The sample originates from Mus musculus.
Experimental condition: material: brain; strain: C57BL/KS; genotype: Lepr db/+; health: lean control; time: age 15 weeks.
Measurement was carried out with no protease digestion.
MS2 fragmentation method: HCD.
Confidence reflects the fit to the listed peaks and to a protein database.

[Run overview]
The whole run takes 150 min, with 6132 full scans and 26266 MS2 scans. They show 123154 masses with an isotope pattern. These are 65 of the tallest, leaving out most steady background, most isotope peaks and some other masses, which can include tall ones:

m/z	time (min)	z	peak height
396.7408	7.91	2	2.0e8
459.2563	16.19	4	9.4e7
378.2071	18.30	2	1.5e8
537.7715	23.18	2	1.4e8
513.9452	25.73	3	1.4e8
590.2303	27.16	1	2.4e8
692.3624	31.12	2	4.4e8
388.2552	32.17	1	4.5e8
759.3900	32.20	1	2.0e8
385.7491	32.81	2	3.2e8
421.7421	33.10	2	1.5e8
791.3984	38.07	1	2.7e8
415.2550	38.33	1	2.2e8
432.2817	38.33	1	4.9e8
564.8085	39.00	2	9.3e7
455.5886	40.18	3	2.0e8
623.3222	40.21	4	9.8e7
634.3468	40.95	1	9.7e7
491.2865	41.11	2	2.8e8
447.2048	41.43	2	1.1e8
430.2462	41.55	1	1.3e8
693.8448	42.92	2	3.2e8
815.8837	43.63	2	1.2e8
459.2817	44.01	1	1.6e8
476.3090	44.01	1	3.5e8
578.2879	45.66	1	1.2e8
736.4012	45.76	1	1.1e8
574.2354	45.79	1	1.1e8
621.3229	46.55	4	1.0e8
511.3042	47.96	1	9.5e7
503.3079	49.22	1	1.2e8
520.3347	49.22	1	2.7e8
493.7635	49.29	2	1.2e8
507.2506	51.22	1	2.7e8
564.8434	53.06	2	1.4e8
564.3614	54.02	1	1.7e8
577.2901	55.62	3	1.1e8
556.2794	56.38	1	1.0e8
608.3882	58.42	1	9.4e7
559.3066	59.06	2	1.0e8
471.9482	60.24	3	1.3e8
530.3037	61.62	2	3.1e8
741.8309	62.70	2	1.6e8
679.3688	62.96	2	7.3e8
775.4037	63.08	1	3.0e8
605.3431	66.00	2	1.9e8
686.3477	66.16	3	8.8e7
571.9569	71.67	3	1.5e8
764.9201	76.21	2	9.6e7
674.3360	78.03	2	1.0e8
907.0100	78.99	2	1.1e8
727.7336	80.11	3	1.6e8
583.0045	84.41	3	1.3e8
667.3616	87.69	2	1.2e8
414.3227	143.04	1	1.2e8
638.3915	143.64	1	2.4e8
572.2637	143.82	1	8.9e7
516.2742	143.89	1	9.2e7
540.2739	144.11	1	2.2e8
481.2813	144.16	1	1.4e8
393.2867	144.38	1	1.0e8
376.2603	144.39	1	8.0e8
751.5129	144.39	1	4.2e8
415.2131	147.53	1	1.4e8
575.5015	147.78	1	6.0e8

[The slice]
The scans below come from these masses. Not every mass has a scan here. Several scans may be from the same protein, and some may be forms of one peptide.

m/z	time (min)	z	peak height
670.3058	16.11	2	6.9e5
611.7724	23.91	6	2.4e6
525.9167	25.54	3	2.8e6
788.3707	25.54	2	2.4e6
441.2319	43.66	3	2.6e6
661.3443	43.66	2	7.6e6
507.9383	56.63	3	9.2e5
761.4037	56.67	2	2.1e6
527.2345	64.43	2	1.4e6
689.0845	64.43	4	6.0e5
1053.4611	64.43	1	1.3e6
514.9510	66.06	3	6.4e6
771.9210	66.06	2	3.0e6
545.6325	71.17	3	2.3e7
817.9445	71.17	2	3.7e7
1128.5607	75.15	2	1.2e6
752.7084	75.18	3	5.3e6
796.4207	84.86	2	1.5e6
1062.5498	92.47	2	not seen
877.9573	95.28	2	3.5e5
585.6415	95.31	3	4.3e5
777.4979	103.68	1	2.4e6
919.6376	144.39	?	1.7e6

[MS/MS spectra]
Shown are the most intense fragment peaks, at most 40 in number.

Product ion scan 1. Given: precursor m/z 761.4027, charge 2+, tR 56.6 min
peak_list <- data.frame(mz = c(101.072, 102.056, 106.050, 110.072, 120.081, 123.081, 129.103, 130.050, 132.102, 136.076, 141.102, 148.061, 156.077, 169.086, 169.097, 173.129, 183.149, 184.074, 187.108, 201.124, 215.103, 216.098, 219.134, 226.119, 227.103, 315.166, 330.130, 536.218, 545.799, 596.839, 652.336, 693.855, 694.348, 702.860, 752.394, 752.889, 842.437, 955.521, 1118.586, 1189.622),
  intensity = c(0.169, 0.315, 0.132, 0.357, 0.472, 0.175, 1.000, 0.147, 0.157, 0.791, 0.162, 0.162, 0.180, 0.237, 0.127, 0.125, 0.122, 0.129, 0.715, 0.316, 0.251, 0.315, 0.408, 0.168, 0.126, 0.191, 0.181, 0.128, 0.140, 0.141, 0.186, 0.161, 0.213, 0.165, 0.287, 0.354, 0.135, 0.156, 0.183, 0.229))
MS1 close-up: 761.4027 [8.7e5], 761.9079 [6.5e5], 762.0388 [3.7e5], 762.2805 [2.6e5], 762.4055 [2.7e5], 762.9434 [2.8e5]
Peaks accounted for:
* 219.13 = y2
* 596.84 = y10++
* 215.10 = b2
* 330.13 = b3
* 842.44 = b7
* 955.52 = b8
* 1118.59 = b9
* 1189.62 = b10
* 652.34 = b11++
* 702.86 = b12++
* 201.12 = y2-H2O
* 315.17 = y3-H2O
* 693.86 = b12-H2O++
* 694.35 = b12-NH3++
* 187.11 = a2
* 752.39 = precursor-H2O++
* 752.89 = precursor-NH3++
* 216.10 = int. NT
* 136.08 = immonium Y
Proposed peptide: DVDIRKDLYANTV [99%]
Protein: Actin, cytoplasmic 1 (Actb, P60710) (or a close relative)

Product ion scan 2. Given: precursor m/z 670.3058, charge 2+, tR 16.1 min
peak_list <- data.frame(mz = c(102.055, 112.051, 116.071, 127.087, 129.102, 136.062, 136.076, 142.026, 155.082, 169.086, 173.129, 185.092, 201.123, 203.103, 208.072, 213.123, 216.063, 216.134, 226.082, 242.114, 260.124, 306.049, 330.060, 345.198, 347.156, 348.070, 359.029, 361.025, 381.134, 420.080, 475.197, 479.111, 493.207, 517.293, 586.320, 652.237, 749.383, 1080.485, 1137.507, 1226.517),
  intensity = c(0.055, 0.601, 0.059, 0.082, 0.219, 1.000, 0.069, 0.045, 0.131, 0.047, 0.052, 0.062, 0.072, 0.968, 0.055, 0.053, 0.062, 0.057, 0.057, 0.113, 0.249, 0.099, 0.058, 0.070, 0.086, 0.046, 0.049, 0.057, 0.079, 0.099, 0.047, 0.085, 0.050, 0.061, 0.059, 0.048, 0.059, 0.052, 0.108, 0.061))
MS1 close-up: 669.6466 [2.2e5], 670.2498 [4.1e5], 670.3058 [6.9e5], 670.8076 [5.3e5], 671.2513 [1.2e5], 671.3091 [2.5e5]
Peaks accounted for:
* 203.10 = y2
* 260.12 = y3
* 347.16 = y4
* 1226.52 = y11
* 201.12 = b2
* 586.32 = b5
* 749.38 = b6
* 1080.49 = b9
* 1137.51 = b10
* 185.09 = y2-H2O
* 242.11 = y3-H2O
* 173.13 = a2
* 102.06 = immonium E
* 136.08 = immonium Y
Proposed peptide: ISKQEYDESGPS [99%]
Protein: Actin, cytoplasmic 1 (Actb, P60710) (or a close relative)

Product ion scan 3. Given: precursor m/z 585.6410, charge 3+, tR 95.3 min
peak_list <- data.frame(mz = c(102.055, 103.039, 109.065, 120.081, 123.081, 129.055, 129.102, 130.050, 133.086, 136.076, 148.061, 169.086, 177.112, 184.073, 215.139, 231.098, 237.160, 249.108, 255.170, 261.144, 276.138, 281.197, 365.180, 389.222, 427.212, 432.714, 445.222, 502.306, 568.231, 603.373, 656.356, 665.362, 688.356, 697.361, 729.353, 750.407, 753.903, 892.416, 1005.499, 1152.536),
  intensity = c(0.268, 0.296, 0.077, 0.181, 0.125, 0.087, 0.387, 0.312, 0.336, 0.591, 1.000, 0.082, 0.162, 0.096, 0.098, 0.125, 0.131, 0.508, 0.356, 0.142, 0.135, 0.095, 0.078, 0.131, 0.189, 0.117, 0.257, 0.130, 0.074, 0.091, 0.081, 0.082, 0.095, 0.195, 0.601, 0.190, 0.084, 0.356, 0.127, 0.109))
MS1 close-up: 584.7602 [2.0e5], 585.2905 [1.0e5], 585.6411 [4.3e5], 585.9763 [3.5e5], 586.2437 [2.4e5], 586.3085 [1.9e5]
Peaks accounted for:
* 148.06 = y1
* 249.11 = y2
* 603.37 = y5
* 750.41 = y6
* 729.35 = b7
* 365.18 = b7++
* 892.42 = b8
* 1005.50 = b9
* 1152.54 = b10
* 697.36 = b12++
* 753.90 = b13++
* 130.05 = y1-H2O
* 231.10 = y2-H2O
* 688.36 = b12-H2O++
* 215.14 = int. LT
* 276.14 = int. M(+15.99)K
* 389.22 = int. LM(+15.99)K
* 502.31 = int. LM(+15.99)KI
* 102.06 = immonium E
* 136.08 = immonium Y
Proposed peptide: AGRDLTDYLM(+15.99)KILTE [99%]
Protein: Actin, cytoplasmic 1 (Actb, P60710) (or a close relative)

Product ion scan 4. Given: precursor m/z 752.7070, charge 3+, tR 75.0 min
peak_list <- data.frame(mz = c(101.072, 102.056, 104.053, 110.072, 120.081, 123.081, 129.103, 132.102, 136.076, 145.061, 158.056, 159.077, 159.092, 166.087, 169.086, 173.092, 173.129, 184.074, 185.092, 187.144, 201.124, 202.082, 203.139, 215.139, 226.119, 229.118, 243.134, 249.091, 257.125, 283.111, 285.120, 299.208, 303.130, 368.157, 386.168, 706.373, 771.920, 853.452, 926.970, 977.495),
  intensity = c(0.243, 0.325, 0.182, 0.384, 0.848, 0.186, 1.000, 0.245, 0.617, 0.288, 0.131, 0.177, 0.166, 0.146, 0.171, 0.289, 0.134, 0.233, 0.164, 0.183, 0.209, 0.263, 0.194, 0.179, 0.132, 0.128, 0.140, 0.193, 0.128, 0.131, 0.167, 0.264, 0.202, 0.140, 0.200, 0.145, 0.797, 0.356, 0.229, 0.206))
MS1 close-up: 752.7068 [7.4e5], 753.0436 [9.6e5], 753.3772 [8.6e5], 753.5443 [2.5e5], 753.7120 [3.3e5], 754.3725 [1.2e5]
Peaks accounted for:
* 132.10 = y1
* 203.14 = y2
* 771.92 = y14++
* 853.45 = y15++
* 926.97 = y16++
* 977.50 = y17++
* 145.06 = b2
* 202.08 = b3
* 303.13 = b4
* 184.07 = b3-H2O
* 285.12 = b4-H2O
* 386.17 = b5-H2O
* 101.07 = immonium Q
* 102.06 = immonium E
* 104.05 = immonium M
* 136.08 = immonium Y
Proposed peptide: SGGTTM(+15.99)YPGIADRMQKEITAL [90%]
Protein: Actin, cytoplasmic 1 (Actb, P60710) (or a close relative)

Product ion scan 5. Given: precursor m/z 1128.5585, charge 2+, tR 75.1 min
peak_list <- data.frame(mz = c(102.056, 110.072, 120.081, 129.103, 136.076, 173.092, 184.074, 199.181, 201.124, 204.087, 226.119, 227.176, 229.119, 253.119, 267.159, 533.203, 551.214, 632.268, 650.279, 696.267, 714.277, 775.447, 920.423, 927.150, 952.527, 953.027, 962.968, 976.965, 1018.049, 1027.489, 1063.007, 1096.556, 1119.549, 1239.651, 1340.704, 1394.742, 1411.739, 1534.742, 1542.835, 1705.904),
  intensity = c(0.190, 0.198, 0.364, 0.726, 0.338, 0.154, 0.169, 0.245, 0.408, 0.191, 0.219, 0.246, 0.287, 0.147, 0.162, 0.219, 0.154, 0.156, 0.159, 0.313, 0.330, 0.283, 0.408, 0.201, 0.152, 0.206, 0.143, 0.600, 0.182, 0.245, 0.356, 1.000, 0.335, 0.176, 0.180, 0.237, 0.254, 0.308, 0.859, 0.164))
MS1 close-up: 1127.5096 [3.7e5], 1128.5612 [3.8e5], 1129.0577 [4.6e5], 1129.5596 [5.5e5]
Peaks accounted for:
* 1542.84 = y14
* 1705.90 = y15
* 551.21 = b6
* 714.28 = b7
* 920.42 = b17++
* 976.97 = b18++
* 1027.49 = b19++
* 1063.01 = b20++
* 184.07 = b3-H2O
* 533.20 = b6-H2O
* 650.28 = b7-CH4SO
* 696.27 = b7-H2O
* 1096.56 = precursor-CH4SO++
* 1119.55 = precursor-H2O++
* 102.06 = immonium E
* 136.08 = immonium Y
Proposed peptide: SGGTTM(+15.99)YPGIADRMQKEITAL [90%]
Protein: Actin, cytoplasmic 1 (Actb, P60710) (or a close relative)

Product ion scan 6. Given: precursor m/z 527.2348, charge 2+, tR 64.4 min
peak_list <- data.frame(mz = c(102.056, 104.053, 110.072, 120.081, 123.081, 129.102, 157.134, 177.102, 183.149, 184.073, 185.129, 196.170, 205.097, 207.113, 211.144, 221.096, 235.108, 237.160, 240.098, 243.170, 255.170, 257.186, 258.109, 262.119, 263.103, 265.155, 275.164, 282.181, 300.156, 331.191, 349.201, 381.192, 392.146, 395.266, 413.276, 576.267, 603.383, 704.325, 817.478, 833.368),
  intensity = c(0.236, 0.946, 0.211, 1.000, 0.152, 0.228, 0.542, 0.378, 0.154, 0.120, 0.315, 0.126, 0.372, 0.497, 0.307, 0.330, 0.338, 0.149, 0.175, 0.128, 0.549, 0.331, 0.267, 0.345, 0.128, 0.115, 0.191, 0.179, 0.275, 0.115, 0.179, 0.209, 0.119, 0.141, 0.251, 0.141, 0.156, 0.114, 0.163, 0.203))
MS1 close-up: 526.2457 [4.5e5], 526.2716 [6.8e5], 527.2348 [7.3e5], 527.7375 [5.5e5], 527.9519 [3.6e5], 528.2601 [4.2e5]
Peaks accounted for:
* 221.10 = y2
* 185.13 = b2
* 300.16 = b3
* 576.27 = b5
* 704.33 = b6
* 833.37 = b7
* 157.13 = a2
* 392.15 = int. DFE
* 102.06 = immonium E
* 104.05 = immonium M
* 120.08 = immonium F
Proposed peptide: ALDFEQEMA [98%]
Protein: Actin, cytoplasmic 1 (Actb, P60710) (or a close relative)

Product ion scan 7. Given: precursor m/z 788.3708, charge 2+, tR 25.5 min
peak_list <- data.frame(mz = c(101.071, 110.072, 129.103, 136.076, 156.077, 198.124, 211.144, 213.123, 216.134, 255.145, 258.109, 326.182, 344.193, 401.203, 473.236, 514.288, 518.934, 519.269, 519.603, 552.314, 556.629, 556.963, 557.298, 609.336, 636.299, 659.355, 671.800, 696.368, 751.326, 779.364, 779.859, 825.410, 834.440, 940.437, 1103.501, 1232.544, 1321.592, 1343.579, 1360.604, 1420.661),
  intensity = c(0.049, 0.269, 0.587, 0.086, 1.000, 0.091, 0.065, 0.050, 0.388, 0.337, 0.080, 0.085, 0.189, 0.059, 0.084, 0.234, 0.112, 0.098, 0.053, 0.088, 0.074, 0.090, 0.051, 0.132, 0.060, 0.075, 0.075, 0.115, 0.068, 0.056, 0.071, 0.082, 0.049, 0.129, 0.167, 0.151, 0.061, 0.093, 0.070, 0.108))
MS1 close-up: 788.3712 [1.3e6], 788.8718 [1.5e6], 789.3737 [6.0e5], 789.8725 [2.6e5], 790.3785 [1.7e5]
Peaks accounted for:
* 156.08 = y1
* 255.15 = y2
* 552.31 = y5
* 609.34 = y6
* 696.37 = y7
* 825.41 = y8
* 940.44 = y9
* 1103.50 = y10
* 1232.54 = y11
* 1360.60 = y12
* 216.13 = b2
* 344.19 = b3
* 473.24 = b4
* 636.30 = b5
* 751.33 = b6
* 1321.59 = b12
* 1420.66 = b13
* 1343.58 = y12-NH3
* 671.80 = y12-H2O++
* 198.12 = b2-H2O
* 326.18 = b3-H2O
* 779.36 = precursor-H2O++
* 779.86 = precursor-NH3++
* 258.11 = int. QE
* 101.07 = immonium Q
* 110.07 = immonium H
* 136.08 = immonium Y
Proposed peptide: SKQEYDESGPSIVH [99%]
Protein: Actin, cytoplasmic 1 (Actb, P60710) (or a close relative)

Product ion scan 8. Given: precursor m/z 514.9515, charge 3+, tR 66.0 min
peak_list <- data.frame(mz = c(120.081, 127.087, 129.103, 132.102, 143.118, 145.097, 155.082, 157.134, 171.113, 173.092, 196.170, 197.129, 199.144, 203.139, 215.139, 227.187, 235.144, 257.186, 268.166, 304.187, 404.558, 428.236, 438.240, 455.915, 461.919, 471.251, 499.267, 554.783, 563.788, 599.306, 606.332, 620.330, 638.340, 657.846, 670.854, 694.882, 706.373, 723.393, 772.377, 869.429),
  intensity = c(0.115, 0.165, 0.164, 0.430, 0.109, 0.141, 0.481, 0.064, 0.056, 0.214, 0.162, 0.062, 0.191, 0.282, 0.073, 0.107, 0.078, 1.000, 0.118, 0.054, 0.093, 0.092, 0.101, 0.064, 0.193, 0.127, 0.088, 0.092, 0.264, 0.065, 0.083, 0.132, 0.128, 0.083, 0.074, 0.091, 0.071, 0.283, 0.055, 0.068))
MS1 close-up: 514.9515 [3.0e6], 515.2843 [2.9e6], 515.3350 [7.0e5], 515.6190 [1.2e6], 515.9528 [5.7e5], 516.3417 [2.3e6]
Against scan 5, the neutral mass is about 713.27 Da lighter. Moved by the same mass, divided by the ion's charge: that scan's b17++ to 563.79 (b10++ here), b18++ to 620.33 (b11++ here), b19++ to 670.85 (b12++ here), b20++ to 706.37 (b13++ here).
Peaks accounted for:
* 132.10 = y1
* 203.14 = y2
* 304.19 = y3
* 638.34 = y11++
* 694.88 = y12++
* 723.39 = y13++
* 155.08 = b2
* 268.17 = b3
* 869.43 = b8
* 499.27 = b9++
* 563.79 = b10++
* 620.33 = b11++
* 670.85 = b12++
* 706.37 = b13++
* 554.78 = b10-H2O++
* 127.09 = a2
* 143.12 = int. GI-CO
* 145.10 = int. TA-CO
* 171.11 = int. GI
* 173.09 = int. TA
* 197.13 = int. IT-H2O
* 215.14 = int. IT
Proposed peptide: PGIADRMQKEITAL [99%]
Protein: Actin, cytoplasmic 1 (Actb, P60710) (or a close relative)

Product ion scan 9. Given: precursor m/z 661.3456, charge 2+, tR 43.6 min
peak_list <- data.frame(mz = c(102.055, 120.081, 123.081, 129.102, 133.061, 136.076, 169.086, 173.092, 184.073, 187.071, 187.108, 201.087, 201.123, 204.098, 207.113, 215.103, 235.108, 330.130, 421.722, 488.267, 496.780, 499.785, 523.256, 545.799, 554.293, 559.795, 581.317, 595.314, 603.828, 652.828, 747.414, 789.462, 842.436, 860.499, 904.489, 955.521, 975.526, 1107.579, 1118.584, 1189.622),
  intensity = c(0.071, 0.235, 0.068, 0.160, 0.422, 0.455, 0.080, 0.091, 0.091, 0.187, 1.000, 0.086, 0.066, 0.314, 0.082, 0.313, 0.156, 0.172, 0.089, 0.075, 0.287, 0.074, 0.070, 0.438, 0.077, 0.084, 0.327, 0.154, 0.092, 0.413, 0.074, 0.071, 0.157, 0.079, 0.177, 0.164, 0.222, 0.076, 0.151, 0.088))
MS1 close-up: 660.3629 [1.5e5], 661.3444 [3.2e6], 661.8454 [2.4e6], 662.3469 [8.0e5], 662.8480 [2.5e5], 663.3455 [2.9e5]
Relative to scan 1, the neutral mass is about 200.11 Da lighter. Recurring here: scan 1's b2, b3, b7, b8, b9 and b10. Shifted by that mass, divided by the ion's charge: that scan's y10++ to 496.78 (y8++ here).
Peaks accounted for:
* 133.06 = y1
* 204.10 = y2
* 496.78 = y8++
* 1107.58 = y9
* 554.29 = y9++
* 603.83 = y10++
* 215.10 = b2
* 330.13 = b3
* 842.44 = b7
* 421.72 = b7++
* 955.52 = b8
* 1118.58 = b9
* 559.80 = b9++
* 1189.62 = b10
* 595.31 = b10++
* 187.07 = y2-NH3
* 975.53 = y8-NH3
* 488.27 = y8-NH3++
* 187.11 = a2
* 652.83 = precursor-NH3++
* 207.11 = int. YA-CO
* 235.11 = int. YA
* 136.08 = immonium Y
Proposed peptide: DVDIRKDLYAN [99%]
Protein: Actin, cytoplasmic 1 (Actb, P60710) (or a close relative)

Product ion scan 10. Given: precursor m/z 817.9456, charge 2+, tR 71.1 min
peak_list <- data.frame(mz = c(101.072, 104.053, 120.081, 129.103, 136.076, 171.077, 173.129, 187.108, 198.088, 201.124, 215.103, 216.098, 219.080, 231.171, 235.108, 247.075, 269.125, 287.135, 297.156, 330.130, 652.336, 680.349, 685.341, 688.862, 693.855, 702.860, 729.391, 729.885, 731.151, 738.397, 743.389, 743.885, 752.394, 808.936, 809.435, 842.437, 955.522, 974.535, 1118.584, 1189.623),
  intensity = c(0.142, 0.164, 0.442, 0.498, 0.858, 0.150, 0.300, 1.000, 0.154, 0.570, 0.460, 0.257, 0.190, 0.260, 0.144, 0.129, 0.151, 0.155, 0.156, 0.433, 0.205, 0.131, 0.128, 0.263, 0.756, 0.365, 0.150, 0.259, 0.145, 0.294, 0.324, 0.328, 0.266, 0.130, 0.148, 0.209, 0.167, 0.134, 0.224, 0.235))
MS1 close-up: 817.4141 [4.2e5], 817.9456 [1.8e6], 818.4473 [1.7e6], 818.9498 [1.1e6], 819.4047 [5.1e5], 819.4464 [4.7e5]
Compared with scan 1, this peptide measures about 113.09 Da heavier. Shared peaks include that scan's b2, b3, b7, b8, b9, b10, b11++ and b12++.
Peaks accounted for:
* 231.17 = y2
* 215.10 = b2
* 330.13 = b3
* 842.44 = b7
* 955.52 = b8
* 1118.58 = b9
* 1189.62 = b10
* 652.34 = b11++
* 702.86 = b12++
* 752.39 = b13++
* 693.86 = b12-H2O++
* 743.39 = b13-H2O++
* 743.89 = b13-NH3++
* 187.11 = a2
* 808.94 = precursor-H2O++
* 809.44 = precursor-NH3++
* 173.13 = int. TV-CO
* 198.09 = int. NT-H2O
* 201.12 = int. TV
* 216.10 = int. NT
* 235.11 = int. YA
* 269.13 = int. ANT-H2O
* 287.14 = int. ANT
* 136.08 = immonium Y
Proposed peptide: DVDIRKDLYANTVL [99%]
Protein: Actin, cytoplasmic 1 (Actb, P60710) (or a close relative)

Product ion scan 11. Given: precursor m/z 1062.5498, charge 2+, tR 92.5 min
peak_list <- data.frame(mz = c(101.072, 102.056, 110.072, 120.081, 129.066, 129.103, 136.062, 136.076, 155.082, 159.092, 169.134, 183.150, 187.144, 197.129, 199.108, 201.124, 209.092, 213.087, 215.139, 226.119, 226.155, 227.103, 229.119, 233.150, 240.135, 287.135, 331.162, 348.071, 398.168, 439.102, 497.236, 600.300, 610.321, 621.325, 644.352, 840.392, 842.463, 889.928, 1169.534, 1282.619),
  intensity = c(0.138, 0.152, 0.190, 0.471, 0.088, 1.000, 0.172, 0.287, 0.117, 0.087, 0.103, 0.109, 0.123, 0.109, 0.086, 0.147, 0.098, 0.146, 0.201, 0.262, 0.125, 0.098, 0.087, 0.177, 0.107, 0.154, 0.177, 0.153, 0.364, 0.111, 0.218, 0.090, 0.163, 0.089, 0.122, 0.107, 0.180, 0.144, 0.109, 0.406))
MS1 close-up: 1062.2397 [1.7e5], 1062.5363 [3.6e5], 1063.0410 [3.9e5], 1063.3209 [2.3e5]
Peaks accounted for:
* 233.15 = y2
* 842.46 = y8
* 1169.53 = b11
* 1282.62 = b12
* 840.39 = b16++
* 889.93 = b17++
* 215.14 = y2-H2O
* 398.17 = int. PDGQ
* 497.24 = int. PDGQV
* 610.32 = int. PDGQVI
* 101.07 = immonium Q
* 102.06 = immonium E
* 136.08 = immonium Y
Proposed peptide: ASSSSLEKSYELPDGQVITI [90%]
Protein: Actin, cytoplasmic 1 (Actb, P60710) (or a close relative)

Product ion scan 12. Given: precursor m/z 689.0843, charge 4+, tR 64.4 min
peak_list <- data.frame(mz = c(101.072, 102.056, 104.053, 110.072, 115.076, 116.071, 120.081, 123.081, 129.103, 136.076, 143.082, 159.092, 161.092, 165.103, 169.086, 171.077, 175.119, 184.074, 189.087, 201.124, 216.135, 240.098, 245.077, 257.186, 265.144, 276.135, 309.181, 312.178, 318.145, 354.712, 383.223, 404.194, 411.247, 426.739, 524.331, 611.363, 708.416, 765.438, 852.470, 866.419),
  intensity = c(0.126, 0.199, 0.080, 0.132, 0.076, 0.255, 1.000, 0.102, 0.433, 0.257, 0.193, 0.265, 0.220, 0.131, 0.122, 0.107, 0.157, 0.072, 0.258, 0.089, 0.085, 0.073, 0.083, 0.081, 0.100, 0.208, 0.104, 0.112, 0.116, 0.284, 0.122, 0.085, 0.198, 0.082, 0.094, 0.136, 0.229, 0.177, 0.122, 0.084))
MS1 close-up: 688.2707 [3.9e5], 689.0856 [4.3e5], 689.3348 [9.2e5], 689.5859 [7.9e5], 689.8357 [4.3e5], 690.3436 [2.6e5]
Peaks accounted for:
* 175.12 = y1
* 312.18 = y2
* 411.25 = y3
* 524.33 = y4
* 611.36 = y5
* 708.42 = y6
* 354.71 = y6++
* 765.44 = y7
* 383.22 = y7++
* 852.47 = y8
* 426.74 = y8++
* 866.42 = y15++
* 189.09 = b2
* 171.08 = b2-H2O
* 318.15 = b3-H2O
* 161.09 = a2
* 201.12 = int. IS
* 216.14 = int. SK
* 245.08 = int. DE
* 276.14 = int. FQ
* 404.19 = int. FQQ
* 101.07 = immonium Q
* 102.06 = immonium E
* 104.05 = immonium M
* 110.07 = immonium H
* 120.08 = immonium F
* 136.08 = immonium Y
* 159.09 = immonium W
Proposed peptide: STFQQMWISKQEYDESGPSIVHR [90%]
Protein: Actin, cytoplasmic 1 (Actb, P60710) (or a close relative)

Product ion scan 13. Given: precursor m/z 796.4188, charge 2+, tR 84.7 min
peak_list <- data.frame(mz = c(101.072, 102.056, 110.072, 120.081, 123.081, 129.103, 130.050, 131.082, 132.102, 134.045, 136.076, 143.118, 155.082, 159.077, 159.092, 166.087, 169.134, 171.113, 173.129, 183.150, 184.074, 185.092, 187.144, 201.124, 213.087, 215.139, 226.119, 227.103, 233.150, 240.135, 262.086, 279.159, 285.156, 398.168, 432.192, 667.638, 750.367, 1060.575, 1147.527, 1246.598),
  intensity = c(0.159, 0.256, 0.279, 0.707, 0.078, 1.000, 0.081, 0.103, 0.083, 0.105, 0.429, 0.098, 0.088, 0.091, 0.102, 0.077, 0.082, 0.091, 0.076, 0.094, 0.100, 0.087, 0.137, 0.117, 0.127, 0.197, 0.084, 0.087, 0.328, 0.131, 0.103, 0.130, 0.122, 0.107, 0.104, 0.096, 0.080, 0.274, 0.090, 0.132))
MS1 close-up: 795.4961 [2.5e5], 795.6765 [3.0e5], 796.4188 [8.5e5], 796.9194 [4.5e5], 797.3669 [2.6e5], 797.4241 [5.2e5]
Peaks accounted for:
* 132.10 = y1
* 233.15 = y2
* 750.37 = b6
* 1147.53 = b10
* 1246.60 = b11
* 215.14 = y2-H2O
* 240.14 = b2-H2O
* 102.06 = a1
* 285.16 = int. GQV
* 398.17 = int. PDGQ
* 101.07 = immonium Q
* 136.08 = immonium Y
Proposed peptide: EKSYELPDGQVITI [90%]
Protein: Actin, cytoplasmic 1 (Actb, P60710) (or a close relative)

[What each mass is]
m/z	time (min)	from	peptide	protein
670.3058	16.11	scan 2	ISKQEYDESGPS	Actb (or a close relative)
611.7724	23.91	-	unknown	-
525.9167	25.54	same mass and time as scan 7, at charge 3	SKQEYDESGPSIVH	Actb (or a close relative)
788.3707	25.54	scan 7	SKQEYDESGPSIVH	Actb (or a close relative)
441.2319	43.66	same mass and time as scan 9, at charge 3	DVDIRKDLYAN	Actb (or a close relative)
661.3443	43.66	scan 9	DVDIRKDLYAN	Actb (or a close relative)
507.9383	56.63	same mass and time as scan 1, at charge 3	DVDIRKDLYANTV	Actb (or a close relative)
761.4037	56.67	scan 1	DVDIRKDLYANTV	Actb (or a close relative)
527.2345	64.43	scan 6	ALDFEQEMA	Actb (or a close relative)
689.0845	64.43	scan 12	STFQQMWISKQEYDESGPSIVHR	Actb (or a close relative)
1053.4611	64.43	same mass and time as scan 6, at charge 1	ALDFEQEMA	Actb (or a close relative)
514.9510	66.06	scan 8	PGIADRMQKEITAL	Actb (or a close relative)
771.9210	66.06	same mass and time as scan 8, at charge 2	PGIADRMQKEITAL	Actb (or a close relative)
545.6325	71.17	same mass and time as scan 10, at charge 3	DVDIRKDLYANTVL	Actb (or a close relative)
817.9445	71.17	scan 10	DVDIRKDLYANTVL	Actb (or a close relative)
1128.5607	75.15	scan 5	SGGTTM(+15.99)YPGIADRMQKEITAL	Actb (or a close relative)
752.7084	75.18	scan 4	SGGTTM(+15.99)YPGIADRMQKEITAL	Actb (or a close relative)
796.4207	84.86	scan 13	EKSYELPDGQVITI	Actb (or a close relative)
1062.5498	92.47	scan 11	ASSSSLEKSYELPDGQVITI	Actb (or a close relative)
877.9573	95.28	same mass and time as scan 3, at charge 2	AGRDLTDYLM(+15.99)KILTE	Actb (or a close relative)
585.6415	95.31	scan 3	AGRDLTDYLM(+15.99)KILTE	Actb (or a close relative)
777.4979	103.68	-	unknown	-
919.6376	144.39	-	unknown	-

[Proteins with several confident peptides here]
- Scans 1, 2, 3, 4, 5, 6, 7, 8, 9, 10, 11, 12 and 13: 12 peptides of Actin, cytoplasmic 1 (Actb, P60710). These scans cover residues 181-195, 220-228, 231-250, 286-320 and 350-372 of its 375 residues. Each could also come from a close relative.